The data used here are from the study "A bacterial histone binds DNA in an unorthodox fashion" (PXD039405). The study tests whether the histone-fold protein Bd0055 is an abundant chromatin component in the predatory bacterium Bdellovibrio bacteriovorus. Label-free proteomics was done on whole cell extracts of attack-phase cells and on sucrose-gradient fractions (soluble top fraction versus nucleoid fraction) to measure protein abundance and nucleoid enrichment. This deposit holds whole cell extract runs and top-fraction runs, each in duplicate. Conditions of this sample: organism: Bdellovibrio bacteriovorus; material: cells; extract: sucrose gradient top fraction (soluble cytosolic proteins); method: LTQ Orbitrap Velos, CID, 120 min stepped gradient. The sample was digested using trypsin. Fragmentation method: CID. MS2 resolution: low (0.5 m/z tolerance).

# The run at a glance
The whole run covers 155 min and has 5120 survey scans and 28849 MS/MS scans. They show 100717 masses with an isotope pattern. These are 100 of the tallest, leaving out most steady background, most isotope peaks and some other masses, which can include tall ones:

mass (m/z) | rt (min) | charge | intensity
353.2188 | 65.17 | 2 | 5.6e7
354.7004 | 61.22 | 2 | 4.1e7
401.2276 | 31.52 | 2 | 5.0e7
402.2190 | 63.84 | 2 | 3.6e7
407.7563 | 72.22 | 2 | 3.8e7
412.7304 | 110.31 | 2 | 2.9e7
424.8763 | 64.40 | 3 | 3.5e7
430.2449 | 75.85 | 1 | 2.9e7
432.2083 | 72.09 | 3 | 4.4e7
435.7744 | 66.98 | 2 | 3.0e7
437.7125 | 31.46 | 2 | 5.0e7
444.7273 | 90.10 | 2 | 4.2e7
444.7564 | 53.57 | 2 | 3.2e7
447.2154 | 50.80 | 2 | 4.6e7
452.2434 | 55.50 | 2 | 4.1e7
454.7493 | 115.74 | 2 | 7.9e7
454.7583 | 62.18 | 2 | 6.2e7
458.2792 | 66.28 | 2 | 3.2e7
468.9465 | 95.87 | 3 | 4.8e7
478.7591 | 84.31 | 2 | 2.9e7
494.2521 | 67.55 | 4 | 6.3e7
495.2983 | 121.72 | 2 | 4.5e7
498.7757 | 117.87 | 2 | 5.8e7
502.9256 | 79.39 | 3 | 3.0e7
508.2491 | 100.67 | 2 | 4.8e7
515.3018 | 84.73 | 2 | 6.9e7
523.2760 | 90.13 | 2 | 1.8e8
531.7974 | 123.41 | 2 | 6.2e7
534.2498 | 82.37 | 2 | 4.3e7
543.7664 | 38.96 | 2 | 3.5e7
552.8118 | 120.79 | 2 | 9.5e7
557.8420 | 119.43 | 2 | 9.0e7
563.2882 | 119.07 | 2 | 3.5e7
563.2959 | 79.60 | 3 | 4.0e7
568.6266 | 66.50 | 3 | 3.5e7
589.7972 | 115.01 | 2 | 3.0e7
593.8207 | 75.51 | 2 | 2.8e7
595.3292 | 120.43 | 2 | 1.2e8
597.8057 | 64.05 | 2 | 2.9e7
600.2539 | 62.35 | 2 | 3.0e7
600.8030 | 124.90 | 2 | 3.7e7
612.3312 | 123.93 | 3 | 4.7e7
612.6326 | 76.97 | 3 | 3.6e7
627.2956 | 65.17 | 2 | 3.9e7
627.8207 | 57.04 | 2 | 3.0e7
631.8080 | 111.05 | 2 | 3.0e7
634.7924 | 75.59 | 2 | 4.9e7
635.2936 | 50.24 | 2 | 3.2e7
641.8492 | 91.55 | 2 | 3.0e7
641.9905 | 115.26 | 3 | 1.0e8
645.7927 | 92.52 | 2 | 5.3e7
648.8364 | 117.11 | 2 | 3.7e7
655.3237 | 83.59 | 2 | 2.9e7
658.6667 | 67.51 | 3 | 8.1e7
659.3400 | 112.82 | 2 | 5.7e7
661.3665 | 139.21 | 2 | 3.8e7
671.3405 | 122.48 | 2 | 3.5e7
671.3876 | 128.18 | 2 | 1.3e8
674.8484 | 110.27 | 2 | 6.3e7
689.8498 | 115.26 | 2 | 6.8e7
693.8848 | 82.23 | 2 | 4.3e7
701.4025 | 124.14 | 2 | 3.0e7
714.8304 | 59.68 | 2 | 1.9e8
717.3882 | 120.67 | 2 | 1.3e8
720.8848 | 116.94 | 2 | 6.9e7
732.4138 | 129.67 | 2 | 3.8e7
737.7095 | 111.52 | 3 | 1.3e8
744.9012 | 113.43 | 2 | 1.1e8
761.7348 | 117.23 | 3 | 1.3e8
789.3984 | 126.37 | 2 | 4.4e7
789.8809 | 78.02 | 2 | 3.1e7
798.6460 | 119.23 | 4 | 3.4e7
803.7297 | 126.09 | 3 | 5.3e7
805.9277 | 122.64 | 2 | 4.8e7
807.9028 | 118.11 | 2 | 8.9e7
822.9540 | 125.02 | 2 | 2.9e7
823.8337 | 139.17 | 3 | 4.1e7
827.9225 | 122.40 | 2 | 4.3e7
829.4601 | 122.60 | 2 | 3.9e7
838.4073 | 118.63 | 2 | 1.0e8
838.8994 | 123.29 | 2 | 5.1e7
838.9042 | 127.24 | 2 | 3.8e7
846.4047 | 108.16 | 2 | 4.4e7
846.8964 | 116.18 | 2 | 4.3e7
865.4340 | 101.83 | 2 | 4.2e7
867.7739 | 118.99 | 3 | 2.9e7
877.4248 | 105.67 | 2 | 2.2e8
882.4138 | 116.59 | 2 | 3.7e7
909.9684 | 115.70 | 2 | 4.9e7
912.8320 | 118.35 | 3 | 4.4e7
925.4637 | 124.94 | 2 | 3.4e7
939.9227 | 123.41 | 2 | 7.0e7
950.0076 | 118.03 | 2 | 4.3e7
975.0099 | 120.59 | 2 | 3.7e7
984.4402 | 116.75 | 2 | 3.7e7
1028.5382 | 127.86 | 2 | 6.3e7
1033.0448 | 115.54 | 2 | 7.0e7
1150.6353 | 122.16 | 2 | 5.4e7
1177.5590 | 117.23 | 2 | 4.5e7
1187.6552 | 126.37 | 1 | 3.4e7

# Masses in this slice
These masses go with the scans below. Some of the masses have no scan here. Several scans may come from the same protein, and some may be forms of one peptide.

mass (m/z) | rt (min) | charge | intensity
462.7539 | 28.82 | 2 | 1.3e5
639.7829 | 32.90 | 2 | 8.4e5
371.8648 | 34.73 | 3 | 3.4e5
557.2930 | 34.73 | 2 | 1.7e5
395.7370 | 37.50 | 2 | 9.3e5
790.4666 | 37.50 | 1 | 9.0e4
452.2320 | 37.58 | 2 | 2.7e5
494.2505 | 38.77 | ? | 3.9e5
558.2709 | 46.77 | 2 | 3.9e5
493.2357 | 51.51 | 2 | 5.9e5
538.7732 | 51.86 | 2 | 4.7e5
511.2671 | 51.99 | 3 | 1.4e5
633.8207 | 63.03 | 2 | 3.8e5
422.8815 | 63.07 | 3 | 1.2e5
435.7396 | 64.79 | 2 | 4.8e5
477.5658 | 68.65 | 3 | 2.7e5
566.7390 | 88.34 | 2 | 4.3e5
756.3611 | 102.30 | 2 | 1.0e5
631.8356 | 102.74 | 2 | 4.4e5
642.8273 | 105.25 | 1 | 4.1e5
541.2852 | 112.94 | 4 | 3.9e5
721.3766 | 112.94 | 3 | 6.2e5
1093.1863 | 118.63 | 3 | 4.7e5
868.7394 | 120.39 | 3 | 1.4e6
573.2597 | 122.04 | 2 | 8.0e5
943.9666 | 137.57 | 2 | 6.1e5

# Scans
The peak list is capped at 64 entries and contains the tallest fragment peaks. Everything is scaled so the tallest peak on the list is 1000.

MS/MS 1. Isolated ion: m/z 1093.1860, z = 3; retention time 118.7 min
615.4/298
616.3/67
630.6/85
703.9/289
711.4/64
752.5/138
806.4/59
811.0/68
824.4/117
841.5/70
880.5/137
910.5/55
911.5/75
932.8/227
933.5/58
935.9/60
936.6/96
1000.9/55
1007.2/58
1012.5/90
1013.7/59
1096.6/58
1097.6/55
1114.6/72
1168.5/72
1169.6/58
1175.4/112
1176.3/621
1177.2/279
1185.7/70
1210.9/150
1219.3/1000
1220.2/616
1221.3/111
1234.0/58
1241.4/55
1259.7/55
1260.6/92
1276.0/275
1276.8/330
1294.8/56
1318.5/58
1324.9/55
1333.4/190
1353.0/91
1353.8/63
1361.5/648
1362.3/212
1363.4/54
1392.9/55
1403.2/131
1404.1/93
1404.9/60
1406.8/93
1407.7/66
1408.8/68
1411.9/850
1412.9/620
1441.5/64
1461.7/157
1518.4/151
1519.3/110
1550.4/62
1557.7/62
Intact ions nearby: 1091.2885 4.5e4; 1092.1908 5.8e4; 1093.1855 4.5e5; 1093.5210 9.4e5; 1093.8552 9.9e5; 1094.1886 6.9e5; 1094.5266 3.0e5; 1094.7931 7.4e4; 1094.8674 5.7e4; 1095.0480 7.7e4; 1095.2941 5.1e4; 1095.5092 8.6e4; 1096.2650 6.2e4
Putative peptide: IENVTGNLSWANDNETIFYSEQHPETLR
Est. probability: 99%
Annotated peaks: 615.4 y5, 616.3 y5 M+1, 630.6 y10++, 703.9 y11++, 711.4 b7-NH3, 752.5 y6, 811.0 y13++, 824.4 b8-NH3, 841.5 b8, 880.5 y7, 910.5 b9-H2O, 911.5 b9-NH3, 932.8 y15++, 936.6 b17++, 1000.9 b18-H2O++, 1012.5 y26+++, 1114.6 b10, 1168.5 b11-NH3, 1169.6 b11-NH3 M+1, 1175.4 y19++, 1185.7 b11, 1219.3 y20++, 1259.7 y10, 1276.0 y21++, 1361.5 y23++, 1406.8 y11, 1407.7 y11 M+1, 1411.9 y24++, 1518.4 y26++

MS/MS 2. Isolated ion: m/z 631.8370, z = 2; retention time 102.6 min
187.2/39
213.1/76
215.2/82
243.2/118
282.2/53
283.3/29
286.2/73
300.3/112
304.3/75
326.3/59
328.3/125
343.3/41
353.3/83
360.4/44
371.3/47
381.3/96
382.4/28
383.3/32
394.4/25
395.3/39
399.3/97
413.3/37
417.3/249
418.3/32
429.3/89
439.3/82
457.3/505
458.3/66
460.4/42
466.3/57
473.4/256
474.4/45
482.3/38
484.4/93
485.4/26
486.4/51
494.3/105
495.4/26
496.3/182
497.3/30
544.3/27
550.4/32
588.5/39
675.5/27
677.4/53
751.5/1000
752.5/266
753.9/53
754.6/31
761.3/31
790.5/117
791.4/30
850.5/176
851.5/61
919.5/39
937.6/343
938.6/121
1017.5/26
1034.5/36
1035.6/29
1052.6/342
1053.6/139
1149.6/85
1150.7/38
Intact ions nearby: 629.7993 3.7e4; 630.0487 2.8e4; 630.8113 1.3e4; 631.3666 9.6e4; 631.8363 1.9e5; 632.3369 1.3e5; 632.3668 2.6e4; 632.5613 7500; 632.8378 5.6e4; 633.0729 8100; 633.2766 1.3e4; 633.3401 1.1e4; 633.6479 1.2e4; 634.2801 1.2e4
Putative peptide: LPDSVYDLNVK
Est. probability: 99%
Annotated peaks: 326.3 b3, 343.3 y3-NH3, 360.4 y3, 395.3 b4-H2O, 413.3 b4, 473.4 y4, 474.4 y4 M+1, 484.4 a5, 494.3 b5-H2O, 495.4 b5-H2O M+1, 588.5 y5, 675.5 b6, 751.5 y6, 752.5 y6 M+1, 790.5 b7, 791.4 b7 M+1, 850.5 y7, 851.5 y7 M+1, 919.5 y8-H2O, 937.6 y8, 938.6 y8 M+1, 1017.5 b9, 1034.5 y9-H2O, 1052.6 y9, 1053.6 y9 M+1, 1149.6 y10, 1150.7 y10 M+1

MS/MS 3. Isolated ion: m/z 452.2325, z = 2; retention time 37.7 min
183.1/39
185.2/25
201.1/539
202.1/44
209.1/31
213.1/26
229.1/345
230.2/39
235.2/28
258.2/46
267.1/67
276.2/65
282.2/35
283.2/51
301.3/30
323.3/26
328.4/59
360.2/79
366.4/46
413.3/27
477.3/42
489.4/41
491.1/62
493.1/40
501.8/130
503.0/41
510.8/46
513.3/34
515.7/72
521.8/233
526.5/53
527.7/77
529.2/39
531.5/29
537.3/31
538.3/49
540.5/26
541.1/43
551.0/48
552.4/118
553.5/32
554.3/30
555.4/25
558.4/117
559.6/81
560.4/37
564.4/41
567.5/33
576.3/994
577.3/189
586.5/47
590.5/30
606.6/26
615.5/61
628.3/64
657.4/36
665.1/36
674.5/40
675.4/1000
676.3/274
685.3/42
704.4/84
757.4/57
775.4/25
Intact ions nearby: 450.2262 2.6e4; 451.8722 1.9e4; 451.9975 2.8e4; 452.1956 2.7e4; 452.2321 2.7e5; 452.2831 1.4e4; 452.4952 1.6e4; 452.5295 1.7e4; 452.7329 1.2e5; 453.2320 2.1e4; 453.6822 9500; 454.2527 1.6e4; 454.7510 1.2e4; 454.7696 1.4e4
Putative peptide: DLVYHEK
Est. probability: 99%
Annotated peaks: 201.1 a2, 229.1 b2, 276.2 y2, 413.3 y3, 576.3 y4, 577.3 y4 M+1, 628.3 b5, 657.4 y5-H2O, 675.4 y5, 676.3 y5 M+1, 757.4 b6

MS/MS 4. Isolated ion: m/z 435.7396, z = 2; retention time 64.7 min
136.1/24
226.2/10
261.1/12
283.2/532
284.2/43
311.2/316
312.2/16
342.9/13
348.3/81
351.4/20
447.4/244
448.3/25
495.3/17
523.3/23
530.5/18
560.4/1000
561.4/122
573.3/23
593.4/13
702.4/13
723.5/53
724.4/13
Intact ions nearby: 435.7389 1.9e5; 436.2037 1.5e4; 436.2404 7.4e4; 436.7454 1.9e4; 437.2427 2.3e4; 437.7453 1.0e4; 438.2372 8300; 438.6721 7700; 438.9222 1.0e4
Putative peptide: FYIVSNK
Est. probability: 99%
Annotated peaks: 136.1 imm. Y, 283.2 a2, 311.2 b2, 348.3 y3, 447.4 y4, 448.3 y4 M+1, 523.3 b4, 560.4 y5, 561.4 y5 M+1, 723.5 y6

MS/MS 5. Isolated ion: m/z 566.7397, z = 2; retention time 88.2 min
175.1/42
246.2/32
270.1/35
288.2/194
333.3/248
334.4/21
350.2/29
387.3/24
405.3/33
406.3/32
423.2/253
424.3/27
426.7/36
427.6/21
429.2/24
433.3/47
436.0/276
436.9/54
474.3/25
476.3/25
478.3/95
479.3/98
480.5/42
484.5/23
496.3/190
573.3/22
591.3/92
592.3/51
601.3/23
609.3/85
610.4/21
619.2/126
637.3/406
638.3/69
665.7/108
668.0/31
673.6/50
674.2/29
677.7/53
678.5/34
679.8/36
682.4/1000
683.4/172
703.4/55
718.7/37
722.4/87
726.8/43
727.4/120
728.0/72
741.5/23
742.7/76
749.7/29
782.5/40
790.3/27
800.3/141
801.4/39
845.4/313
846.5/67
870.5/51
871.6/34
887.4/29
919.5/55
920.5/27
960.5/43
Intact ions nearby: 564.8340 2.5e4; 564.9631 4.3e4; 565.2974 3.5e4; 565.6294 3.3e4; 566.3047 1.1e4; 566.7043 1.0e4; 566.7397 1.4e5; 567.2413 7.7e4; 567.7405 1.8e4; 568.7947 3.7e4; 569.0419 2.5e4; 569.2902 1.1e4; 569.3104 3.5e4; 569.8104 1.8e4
Putative peptide: DGDYWYSAR
Est. probability: 99%
Annotated peaks: 175.1 y1, 246.2 y2, 270.1 b3-H2O, 288.2 b3, 333.3 y3, 423.2 y6++ or a4, 433.3 b4-H2O, 478.3 y4-H2O, 479.3 y4-NH3, 496.3 y4, 609.3 a5, 619.2 b5-H2O, 637.3 b5, 638.3 b5 M+1, 682.4 y5, 683.4 y5 M+1, 800.3 b6, 801.4 b6 M+1, 845.4 y6, 846.5 y6 M+1, 887.4 b7, 960.5 y7

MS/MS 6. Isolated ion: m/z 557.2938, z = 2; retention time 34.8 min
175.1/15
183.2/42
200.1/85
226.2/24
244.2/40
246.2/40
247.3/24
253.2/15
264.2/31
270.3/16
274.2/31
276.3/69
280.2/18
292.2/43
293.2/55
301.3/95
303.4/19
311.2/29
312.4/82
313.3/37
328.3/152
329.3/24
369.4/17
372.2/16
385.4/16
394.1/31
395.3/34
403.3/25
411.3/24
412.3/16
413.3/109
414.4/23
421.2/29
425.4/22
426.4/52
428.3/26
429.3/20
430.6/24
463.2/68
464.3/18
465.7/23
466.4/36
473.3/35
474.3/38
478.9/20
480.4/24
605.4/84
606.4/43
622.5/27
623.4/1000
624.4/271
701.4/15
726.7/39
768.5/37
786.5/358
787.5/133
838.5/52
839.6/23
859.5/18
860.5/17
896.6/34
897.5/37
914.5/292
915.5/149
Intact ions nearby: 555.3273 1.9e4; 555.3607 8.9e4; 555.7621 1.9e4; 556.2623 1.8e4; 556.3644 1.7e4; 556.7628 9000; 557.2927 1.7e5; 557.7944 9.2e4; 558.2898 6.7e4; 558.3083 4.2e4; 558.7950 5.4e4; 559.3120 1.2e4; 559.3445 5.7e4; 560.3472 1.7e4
Putative peptide: AQQYPLHTR
Est. probability: 99%
Annotated peaks: 183.2 b2-NH3, 200.1 b2, 276.3 y2, 311.2 b3-NH3, 312.4 y5++, 328.3 b3, 395.3 y3-H2O, 413.3 y3, 414.4 y3 M+1, 473.3 b4-H2O, 474.3 b4-NH3, 605.4 y5-H2O, 623.4 y5, 624.4 y5 M+1, 768.5 y6-H2O, 786.5 y6, 787.5 y6 M+1, 838.5 b7, 839.6 b7 M+1, 896.6 y7-H2O, 897.5 y7-NH3, 914.5 y7, 915.5 y7 M+1

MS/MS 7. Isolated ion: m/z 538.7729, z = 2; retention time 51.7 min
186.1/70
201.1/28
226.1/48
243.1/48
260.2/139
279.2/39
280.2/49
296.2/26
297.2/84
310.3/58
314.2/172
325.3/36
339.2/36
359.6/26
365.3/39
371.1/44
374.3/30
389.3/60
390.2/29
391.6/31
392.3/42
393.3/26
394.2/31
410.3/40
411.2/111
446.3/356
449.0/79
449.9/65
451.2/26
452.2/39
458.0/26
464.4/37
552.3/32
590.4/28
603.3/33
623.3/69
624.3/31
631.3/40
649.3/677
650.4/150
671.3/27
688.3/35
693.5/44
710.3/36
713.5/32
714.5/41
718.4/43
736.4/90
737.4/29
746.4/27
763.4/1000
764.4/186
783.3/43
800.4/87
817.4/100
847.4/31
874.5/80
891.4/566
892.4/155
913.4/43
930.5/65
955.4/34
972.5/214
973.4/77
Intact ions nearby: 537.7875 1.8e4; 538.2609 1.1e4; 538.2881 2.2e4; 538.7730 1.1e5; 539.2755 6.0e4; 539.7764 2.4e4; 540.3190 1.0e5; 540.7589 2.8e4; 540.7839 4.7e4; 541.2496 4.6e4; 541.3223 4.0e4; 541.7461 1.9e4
Putative peptide: NAQNPYELK
Est. probability: 99%
Annotated peaks: 186.1 b2, 260.2 y2, 296.2 b3-H2O, 297.2 b3-NH3, 314.2 b3, 389.3 y3, 410.3 b4-H2O, 411.2 b4-NH3, 446.3 y7++, 552.3 y4, 631.3 y5-H2O, 649.3 y5, 650.4 y5 M+1, 671.3 b6-NH3, 688.3 b6, 746.4 y6-NH3, 763.4 y6, 764.4 y6 M+1, 800.4 b7-NH3, 817.4 b7, 874.5 y7-NH3, 891.4 y7, 892.4 y7 M+1, 913.4 b8-NH3, 930.5 b8

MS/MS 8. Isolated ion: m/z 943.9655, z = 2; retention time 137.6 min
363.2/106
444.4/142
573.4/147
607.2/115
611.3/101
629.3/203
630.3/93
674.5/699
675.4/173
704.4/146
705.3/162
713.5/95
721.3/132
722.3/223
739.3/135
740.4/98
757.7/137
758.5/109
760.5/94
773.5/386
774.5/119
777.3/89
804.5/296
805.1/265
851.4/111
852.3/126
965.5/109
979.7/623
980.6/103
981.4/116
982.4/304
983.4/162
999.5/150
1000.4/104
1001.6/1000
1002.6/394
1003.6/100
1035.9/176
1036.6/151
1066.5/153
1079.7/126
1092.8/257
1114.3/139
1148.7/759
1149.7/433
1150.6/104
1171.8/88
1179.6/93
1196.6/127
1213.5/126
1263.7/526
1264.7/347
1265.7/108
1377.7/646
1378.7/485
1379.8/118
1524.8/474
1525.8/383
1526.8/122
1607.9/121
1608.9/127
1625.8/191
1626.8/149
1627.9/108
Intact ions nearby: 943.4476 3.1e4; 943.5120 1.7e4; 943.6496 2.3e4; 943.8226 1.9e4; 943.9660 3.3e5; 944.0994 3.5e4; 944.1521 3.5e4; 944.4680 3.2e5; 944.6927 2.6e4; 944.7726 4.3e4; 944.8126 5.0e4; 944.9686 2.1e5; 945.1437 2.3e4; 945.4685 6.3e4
Putative peptide: M(+15.99)NTFNDFIDVTEALIK
Est. probability: 99%
Annotated peaks: 363.2 b3, 444.4 y4, 573.4 y5, 607.2 b5-NH3, 674.5 y6, 675.4 y6 M+1, 721.3 b6-H2O, 722.3 b6-NH3, 739.3 b6, 773.5 y7, 774.5 y7 M+1, 981.4 b8-H2O, 982.4 b8-NH3, 983.4 b8-NH3 M+1, 999.5 b8, 1000.4 b8 M+1, 1001.6 y9, 1002.6 y9 M+1, 1114.3 b9, 1148.7 y10, 1149.7 y10 M+1, 1213.5 b10, 1263.7 y11, 1264.7 y11 M+1, 1377.7 y12, 1378.7 y12 M+1, 1524.8 y13, 1525.8 y13 M+1, 1625.8 y14, 1626.8 y14 M+1

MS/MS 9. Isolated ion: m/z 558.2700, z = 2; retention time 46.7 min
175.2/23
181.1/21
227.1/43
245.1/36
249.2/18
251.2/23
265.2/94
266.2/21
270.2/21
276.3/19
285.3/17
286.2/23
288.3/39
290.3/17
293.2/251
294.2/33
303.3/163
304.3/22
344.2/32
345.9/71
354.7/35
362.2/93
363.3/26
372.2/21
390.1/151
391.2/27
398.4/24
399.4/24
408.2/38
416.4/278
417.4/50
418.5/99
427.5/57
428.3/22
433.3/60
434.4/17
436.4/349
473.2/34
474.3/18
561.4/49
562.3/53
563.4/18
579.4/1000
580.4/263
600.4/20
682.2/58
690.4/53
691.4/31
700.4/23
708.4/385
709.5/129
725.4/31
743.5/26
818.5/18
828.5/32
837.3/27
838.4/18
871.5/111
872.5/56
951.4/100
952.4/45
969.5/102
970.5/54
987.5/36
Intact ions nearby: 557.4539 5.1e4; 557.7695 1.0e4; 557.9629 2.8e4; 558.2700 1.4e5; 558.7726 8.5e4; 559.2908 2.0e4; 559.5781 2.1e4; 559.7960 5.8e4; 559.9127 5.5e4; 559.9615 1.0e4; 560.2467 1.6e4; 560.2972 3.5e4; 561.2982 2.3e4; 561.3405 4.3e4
Putative peptide: EDYEYIRK
Est. probability: 99%
Annotated peaks: 227.1 b2-H2O, 245.1 b2, 286.2 y2-NH3, 303.3 y2, 354.7 y5++, 390.1 b3-H2O, 391.2 b3-H2O M+1, 398.4 y3-H2O, 399.4 y3-NH3, 408.2 b3, 416.4 y3, 417.4 y3 M+1, 436.4 y6++, 561.4 y4-H2O, 562.3 y4-NH3, 563.4 y4-NH3 M+1, 579.4 y4, 580.4 y4 M+1, 682.2 b5-H2O, 690.4 y5-H2O, 700.4 b5, 708.4 y5, 709.5 y5 M+1, 871.5 y6, 872.5 y6 M+1, 951.4 b7-H2O, 969.5 b7, 970.5 b7 M+1

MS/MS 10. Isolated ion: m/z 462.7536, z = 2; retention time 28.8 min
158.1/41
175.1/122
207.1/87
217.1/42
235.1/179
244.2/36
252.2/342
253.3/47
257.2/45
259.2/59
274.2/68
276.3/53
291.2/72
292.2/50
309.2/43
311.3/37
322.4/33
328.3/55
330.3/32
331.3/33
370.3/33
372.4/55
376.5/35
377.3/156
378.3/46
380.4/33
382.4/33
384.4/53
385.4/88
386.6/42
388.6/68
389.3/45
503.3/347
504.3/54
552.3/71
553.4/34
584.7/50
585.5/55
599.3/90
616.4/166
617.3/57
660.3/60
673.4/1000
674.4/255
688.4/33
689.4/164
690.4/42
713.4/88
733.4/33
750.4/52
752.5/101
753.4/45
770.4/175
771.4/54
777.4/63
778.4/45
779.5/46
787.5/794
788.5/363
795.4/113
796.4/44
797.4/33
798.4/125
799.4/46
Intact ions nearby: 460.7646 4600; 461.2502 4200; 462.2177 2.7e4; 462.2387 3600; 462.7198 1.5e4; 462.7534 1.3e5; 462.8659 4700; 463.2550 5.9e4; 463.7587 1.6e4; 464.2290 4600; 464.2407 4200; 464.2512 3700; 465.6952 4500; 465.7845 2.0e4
Putative peptide: HNGLTQVR
Est. probability: 99%
Annotated peaks: 158.1 y1-NH3, 175.1 y1, 235.1 b2-NH3, 252.2 b2, 257.2 y2-NH3, 274.2 y2, 291.2 b3-H2O, 309.2 b3, 385.4 y7-H2O++, 503.3 y4, 504.3 y4 M+1, 599.3 y5-NH3, 616.4 y5, 617.3 y5 M+1, 673.4 y6, 674.4 y6 M+1, 733.4 b7-NH3, 750.4 b7, 770.4 y7-NH3, 771.4 y7-NH3 M+1, 787.5 y7, 788.5 y7 M+1

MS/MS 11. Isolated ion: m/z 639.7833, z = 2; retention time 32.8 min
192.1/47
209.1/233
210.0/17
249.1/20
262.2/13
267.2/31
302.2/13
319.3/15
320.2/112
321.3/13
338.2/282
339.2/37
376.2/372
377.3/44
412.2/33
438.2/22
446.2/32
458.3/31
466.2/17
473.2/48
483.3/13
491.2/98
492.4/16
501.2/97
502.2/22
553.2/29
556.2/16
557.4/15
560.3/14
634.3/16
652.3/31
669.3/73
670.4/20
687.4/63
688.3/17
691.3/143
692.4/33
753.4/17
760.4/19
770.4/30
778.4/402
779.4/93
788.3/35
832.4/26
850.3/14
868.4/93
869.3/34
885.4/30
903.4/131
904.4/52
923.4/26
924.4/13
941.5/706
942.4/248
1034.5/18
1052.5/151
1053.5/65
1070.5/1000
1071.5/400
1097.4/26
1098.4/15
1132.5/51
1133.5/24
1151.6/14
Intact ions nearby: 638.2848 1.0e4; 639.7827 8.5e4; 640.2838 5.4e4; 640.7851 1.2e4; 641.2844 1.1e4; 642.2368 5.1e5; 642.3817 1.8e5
Putative peptide: AHEYSVTDGGDK
Est. probability: 99%
Annotated peaks: 192.1 b2-NH3, 209.1 b2, 320.2 b3-H2O, 338.2 b3, 376.2 y4, 377.3 y4 M+1, 483.3 b4-H2O, 491.2 y5, 492.4 y5 M+1, 501.2 b4, 502.2 b4 M+1, 669.3 b6-H2O, 670.4 b6-H2O M+1, 687.4 b6, 688.3 b6 M+1, 691.3 y7, 692.4 y7 M+1, 770.4 b7-H2O, 778.4 y8, 779.4 y8 M+1, 788.3 b7, 885.4 b8-H2O, 903.4 b8, 904.4 b8 M+1, 923.4 y9-H2O, 941.5 y9, 1052.5 y10-H2O, 1070.5 y10, 1071.5 y10 M+1, 1132.5 b11, 1133.5 b11 M+1

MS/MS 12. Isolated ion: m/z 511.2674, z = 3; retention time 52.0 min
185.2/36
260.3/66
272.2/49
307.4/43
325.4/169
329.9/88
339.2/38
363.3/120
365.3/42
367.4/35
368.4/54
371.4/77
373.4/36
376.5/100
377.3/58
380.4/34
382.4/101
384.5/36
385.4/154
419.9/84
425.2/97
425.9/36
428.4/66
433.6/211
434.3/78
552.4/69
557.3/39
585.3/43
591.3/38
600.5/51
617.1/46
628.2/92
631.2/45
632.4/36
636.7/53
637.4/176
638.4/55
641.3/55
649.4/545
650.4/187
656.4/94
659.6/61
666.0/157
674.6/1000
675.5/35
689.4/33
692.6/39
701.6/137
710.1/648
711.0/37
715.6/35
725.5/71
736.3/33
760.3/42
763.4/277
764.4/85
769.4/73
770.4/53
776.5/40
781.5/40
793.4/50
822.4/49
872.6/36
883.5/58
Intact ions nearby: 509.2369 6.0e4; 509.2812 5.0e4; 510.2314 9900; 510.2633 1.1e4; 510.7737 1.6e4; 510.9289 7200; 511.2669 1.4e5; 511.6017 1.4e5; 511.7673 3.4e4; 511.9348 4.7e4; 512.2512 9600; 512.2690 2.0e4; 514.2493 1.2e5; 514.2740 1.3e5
Relative to scan 7, the neutral mass is about 455.25 Da heavier. Recurring here: that scan's y2, y5 and y6. Shifted by that mass: scan 7's b2 to 641.3 (b6 here), b3 to 769.4 (b7 here).
Putative peptide: IADRNAQNPYELK
Est. probability: 99%
Annotated peaks: 185.2 b2, 260.3 y2, 272.2 a3, 325.4 y5++, 376.5 b7-H2O++, 382.4 y6++, 385.4 b7++, 433.6 b8-H2O++ or b8-NH3++, 628.2 b11-H2O++ or b11-NH3++, 641.3 b6, 649.4 y5, 650.4 y5 M+1, 674.6 y11++, 710.1 y12++, 763.4 y6, 764.4 y6 M+1, 769.4 b7, 883.5 b8

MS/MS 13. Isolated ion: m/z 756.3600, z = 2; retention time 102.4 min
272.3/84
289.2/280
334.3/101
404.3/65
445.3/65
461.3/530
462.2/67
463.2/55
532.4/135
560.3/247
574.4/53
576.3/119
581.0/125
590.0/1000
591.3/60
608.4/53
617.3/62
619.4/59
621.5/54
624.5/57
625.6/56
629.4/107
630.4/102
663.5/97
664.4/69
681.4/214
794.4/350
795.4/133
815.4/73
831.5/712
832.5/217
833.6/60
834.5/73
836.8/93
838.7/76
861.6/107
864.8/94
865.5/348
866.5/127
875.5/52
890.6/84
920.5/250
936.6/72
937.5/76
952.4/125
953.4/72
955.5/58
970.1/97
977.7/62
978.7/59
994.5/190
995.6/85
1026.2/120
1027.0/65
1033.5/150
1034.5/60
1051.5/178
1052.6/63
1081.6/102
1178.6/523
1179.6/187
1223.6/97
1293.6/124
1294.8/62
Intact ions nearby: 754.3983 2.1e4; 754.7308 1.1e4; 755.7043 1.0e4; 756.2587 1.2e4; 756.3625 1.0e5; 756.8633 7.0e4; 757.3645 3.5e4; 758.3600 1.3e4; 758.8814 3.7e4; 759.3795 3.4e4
Putative peptide: FADPSYLASVGDNR
Est. probability: 99%
Annotated peaks: 272.3 y2-NH3, 289.2 y2, 334.3 b3, 404.3 y3, 461.3 y4, 462.2 y4 M+1, 532.4 y10-H2O++, 560.3 y5, 581.0 y11-H2O++, 590.0 y11++, 629.4 y6-H2O, 681.4 b6, 794.4 b7, 795.4 b7 M+1, 831.5 y8, 832.5 y8 M+1, 865.5 b8, 866.5 b8 M+1, 952.4 b9, 953.4 b9 M+1, 994.5 y9, 995.6 y9 M+1, 1033.5 b10-H2O, 1051.5 b10, 1052.6 b10 M+1, 1081.6 y10, 1178.6 y11, 1179.6 y11 M+1, 1223.6 b12, 1293.6 y12, 1294.8 y12 M+1

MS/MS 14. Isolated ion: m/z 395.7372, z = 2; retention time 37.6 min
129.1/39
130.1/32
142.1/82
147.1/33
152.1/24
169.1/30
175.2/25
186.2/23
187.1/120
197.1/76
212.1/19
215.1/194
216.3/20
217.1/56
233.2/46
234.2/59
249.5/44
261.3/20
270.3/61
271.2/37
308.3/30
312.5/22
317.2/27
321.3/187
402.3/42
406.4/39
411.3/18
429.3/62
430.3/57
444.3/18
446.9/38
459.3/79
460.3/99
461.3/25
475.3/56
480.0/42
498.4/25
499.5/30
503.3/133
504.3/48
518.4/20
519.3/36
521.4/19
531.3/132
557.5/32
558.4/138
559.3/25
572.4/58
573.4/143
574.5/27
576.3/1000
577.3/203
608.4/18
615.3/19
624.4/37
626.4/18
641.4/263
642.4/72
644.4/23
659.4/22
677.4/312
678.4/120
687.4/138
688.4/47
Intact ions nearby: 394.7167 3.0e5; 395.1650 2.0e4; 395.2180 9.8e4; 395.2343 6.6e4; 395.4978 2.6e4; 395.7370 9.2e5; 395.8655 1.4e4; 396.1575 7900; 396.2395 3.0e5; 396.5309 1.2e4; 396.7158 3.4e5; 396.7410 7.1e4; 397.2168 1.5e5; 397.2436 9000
Putative peptide: ITTQLSK
Est. probability: 98%
Annotated peaks: 129.1 y1-H2O, 147.1 y1, 187.1 a2, 197.1 b2-H2O, 215.1 b2, 217.1 y2-NH3, 234.2 y2, 444.3 b4, 475.3 y4, 558.4 y5-H2O, 576.3 y5, 577.3 y5 M+1, 626.4 b6-H2O, 644.4 b6, 659.4 y6-H2O, 677.4 y6, 678.4 y6 M+1

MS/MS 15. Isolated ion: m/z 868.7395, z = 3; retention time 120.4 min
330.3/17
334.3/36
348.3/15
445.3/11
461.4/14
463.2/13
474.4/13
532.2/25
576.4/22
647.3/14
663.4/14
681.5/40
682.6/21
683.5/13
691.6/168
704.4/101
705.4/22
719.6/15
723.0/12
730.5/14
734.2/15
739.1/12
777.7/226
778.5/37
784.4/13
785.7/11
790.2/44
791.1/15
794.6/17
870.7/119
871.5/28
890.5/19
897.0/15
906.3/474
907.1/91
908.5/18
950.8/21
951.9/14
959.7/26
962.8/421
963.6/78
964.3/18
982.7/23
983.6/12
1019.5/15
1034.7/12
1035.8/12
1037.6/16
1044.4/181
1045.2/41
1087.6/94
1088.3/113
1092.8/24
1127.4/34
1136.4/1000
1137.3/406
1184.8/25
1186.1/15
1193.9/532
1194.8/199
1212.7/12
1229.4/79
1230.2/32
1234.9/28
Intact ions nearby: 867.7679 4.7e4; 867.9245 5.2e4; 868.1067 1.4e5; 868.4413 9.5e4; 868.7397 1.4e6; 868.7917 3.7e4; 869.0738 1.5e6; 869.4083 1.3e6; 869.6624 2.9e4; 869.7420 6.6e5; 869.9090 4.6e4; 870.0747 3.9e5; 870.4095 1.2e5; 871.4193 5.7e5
Compared with scan 13, this peptide measures about 1092.49 Da heavier. Shared peaks include scan 13's b3 and b6. Moved by the same mass, divided by the ion's charge: scan 13's y11++ to 1136.4 (y19++ here).
Putative peptide: FADPSYLASVGDNREYDTEWLR
Est. probability: 99%
Annotated peaks: 334.3 b3, 681.5 b6, 682.6 b6 M+1, 691.6 y10++, 704.4 y5, 705.4 y5 M+1, 777.7 y12++, 870.7 y14++, 906.3 y15++, 962.8 y16++, 982.7 y7, 983.6 y7 M+1, 1044.4 y17++, 1087.6 y18++, 1136.4 y19++, 1184.8 y20-H2O++, 1193.9 y20++, 1229.4 y21++

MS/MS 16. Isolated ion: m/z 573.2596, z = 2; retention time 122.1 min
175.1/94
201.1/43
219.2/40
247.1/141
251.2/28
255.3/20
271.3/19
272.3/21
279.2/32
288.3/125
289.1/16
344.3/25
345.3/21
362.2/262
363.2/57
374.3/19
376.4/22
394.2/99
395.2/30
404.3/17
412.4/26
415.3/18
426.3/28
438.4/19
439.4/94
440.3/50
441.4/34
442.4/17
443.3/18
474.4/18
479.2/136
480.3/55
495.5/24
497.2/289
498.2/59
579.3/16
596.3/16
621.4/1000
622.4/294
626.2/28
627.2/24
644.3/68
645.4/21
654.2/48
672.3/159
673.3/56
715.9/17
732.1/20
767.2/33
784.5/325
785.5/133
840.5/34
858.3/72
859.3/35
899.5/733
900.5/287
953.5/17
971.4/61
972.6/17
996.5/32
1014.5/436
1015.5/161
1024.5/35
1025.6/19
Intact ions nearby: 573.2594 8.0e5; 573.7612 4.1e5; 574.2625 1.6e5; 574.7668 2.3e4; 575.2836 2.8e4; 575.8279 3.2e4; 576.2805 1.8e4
Putative peptide: MDDYFWLR
Est. probability: 99%
Annotated peaks: 175.1 y1, 219.2 a2, 247.1 b2, 288.3 y2, 344.3 b3-H2O, 362.2 b3, 363.2 b3 M+1, 497.2 a4, 621.4 y4, 622.4 y4 M+1, 644.3 a5, 654.2 b5-H2O, 672.3 b5, 673.3 b5 M+1, 784.5 y5, 785.5 y5 M+1, 840.5 b6-H2O, 858.3 b6, 859.3 b6 M+1, 899.5 y6, 900.5 y6 M+1, 971.4 b7, 972.6 b7 M+1, 996.5 y7-H2O, 1014.5 y7, 1015.5 y7 M+1

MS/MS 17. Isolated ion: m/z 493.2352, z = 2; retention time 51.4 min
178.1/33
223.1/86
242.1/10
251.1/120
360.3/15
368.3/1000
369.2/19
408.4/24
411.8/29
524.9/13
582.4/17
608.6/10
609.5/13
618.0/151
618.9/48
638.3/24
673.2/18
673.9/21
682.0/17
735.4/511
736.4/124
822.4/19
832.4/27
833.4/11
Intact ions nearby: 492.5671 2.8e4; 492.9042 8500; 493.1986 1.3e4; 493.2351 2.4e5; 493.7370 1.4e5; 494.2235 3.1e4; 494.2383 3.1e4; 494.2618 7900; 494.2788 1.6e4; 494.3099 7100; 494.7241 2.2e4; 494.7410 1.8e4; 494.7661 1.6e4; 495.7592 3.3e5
Putative peptide: YSPYDNVK
Est. probability: 99%
Annotated peaks: 223.1 a2, 251.1 b2, 368.3 y6++, 411.8 y7++, 638.3 y5, 735.4 y6, 736.4 y6 M+1

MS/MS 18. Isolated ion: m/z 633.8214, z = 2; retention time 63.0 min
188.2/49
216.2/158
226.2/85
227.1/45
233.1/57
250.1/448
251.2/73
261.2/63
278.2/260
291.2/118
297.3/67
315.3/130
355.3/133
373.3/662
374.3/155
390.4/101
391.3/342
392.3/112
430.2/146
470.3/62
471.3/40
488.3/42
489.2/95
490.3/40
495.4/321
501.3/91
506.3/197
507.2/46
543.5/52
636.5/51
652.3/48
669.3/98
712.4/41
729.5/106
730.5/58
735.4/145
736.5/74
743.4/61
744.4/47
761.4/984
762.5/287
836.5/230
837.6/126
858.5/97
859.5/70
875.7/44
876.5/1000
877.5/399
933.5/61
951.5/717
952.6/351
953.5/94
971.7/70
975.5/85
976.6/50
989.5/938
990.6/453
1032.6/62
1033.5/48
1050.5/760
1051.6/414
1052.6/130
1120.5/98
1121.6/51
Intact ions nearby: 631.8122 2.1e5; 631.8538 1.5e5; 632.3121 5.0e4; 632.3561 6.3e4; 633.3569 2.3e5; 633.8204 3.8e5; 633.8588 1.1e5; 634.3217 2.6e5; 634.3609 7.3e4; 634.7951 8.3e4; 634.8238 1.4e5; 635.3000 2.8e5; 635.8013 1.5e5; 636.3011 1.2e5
Putative peptide: NYLDYPKPEK
Est. probability: 99%
Annotated peaks: 250.1 a2, 261.2 b2-NH3, 278.2 b2, 355.3 y3-H2O, 373.3 y3, 391.3 b3, 392.3 b3 M+1, 488.3 b4-H2O, 489.2 b4-NH3, 490.3 b4-NH3 M+1, 495.4 y8++, 501.3 y4, 506.3 b4, 507.2 b4 M+1, 652.3 b5-NH3, 669.3 b5, 743.4 y6-H2O, 761.4 y6, 762.5 y6 M+1, 858.5 y7-H2O, 876.5 y7, 877.5 y7 M+1, 971.7 y8-H2O, 989.5 y8, 990.6 y8 M+1, 1120.5 b9, 1121.6 b9 M+1

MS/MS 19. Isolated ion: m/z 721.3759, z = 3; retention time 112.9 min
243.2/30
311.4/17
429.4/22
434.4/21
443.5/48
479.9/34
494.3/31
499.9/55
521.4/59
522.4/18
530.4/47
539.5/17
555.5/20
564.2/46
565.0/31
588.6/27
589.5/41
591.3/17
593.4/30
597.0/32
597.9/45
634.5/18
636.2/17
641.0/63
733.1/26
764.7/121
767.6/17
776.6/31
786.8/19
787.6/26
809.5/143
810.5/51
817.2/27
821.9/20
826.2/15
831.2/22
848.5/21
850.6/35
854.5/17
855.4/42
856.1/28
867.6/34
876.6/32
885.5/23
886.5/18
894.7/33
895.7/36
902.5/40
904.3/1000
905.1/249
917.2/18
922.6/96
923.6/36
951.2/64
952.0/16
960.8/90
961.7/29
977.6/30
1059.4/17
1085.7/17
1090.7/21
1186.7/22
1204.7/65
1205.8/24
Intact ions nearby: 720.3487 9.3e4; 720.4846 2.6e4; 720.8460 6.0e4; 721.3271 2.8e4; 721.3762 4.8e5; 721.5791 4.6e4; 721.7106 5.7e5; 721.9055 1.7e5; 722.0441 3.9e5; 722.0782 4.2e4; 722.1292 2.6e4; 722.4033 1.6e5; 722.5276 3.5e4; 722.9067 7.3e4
Putative peptide: ELIPHRDDTYLESVTVFK
Est. probability: 99%
Annotated peaks: 243.2 b2, 494.3 y4, 593.4 y5, 809.5 y7, 810.5 y7 M+1, 855.4 y14++, 885.5 b15++, 904.3 y15++, 922.6 y8, 923.6 y8 M+1, 960.8 y16++, 1186.7 y10

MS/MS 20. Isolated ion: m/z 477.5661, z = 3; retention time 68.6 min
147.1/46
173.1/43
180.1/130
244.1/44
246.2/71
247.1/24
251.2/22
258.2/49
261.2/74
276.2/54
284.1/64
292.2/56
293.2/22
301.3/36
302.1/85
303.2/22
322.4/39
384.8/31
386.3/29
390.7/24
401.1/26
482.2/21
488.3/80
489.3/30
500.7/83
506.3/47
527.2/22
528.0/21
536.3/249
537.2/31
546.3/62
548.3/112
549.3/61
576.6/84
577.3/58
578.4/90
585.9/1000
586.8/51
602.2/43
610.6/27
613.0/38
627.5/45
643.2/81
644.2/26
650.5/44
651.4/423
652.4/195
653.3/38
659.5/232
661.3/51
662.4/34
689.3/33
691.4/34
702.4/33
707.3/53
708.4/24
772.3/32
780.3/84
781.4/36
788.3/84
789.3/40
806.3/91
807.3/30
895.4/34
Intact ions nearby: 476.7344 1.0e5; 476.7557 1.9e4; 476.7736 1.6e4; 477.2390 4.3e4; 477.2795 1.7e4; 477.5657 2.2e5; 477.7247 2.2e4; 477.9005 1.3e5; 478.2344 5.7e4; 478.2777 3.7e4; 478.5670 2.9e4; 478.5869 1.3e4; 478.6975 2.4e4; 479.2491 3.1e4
Putative peptide: LM(+15.99)VADLEHTEEK
Est. probability: 99%
Annotated peaks: 147.1 y1, 261.2 b2, 276.2 y2, 488.3 y4-H2O, 500.7 y8++, 506.3 y4, 536.3 y9++, 546.3 b5, 578.4 b10++, 585.9 y10++, 643.2 y5 or b11++, 659.5 y11++ or b6, 772.3 y6, 788.3 b7, 789.3 b7 M+1

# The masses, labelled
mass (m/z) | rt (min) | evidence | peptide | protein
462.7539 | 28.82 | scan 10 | HNGLTQVR | ptrB
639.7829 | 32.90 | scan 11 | AHEYSVTDGGDK | ptrB
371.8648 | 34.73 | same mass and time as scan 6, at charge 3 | AQQYPLHTR | ptrB
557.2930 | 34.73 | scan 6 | AQQYPLHTR | ptrB
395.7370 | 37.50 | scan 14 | ITTQLSK | ptrB
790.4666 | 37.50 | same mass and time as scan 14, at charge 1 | ITTQLSK | ptrB
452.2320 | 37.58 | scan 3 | DLVYHEK | ptrB
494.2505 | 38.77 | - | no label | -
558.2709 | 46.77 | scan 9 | EDYEYIRK | ptrB
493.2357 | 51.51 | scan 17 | YSPYDNVK | ptrB
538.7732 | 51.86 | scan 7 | NAQNPYELK | ptrB
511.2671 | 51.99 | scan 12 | IADRNAQNPYELK | ptrB
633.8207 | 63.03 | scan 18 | NYLDYPKPEK | ptrB
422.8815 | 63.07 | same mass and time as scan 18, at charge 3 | NYLDYPKPEK | ptrB
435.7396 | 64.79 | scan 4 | FYIVSNK | ptrB
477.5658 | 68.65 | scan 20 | LM(+15.99)VADLEHTEEK | ptrB
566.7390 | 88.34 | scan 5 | DGDYWYSAR | ptrB
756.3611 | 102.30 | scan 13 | FADPSYLASVGDNR | ptrB
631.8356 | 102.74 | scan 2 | LPDSVYDLNVK | ptrB
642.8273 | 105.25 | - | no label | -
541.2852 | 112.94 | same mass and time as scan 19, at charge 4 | ELIPHRDDTYLESVTVFK | ptrB
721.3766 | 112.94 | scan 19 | ELIPHRDDTYLESVTVFK | ptrB
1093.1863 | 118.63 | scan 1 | IENVTGNLSWANDNETIFYSEQHPETLR | ptrB
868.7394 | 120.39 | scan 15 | FADPSYLASVGDNREYDTEWLR | ptrB
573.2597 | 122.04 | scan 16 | MDDYFWLR | ptrB
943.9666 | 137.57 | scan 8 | M(+15.99)NTFNDFIDVTEALIK | ptrB

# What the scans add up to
- Scans 1, 2, 3, 4, 5, 6, 7, 8, 9, 10, 11, 12, 13, 14, 15, 16, 17, 18, 19 and 20: 20 peptides of PtrB protein (ptrB, Q6MII2). These scans cover residues 19-35, 41-48, 99-107, 111-119, 187-214, 229-235, 285-303, 310-321, 325-342, 351-393, 401-411, 519-534 and 604-619 of its 697 residues.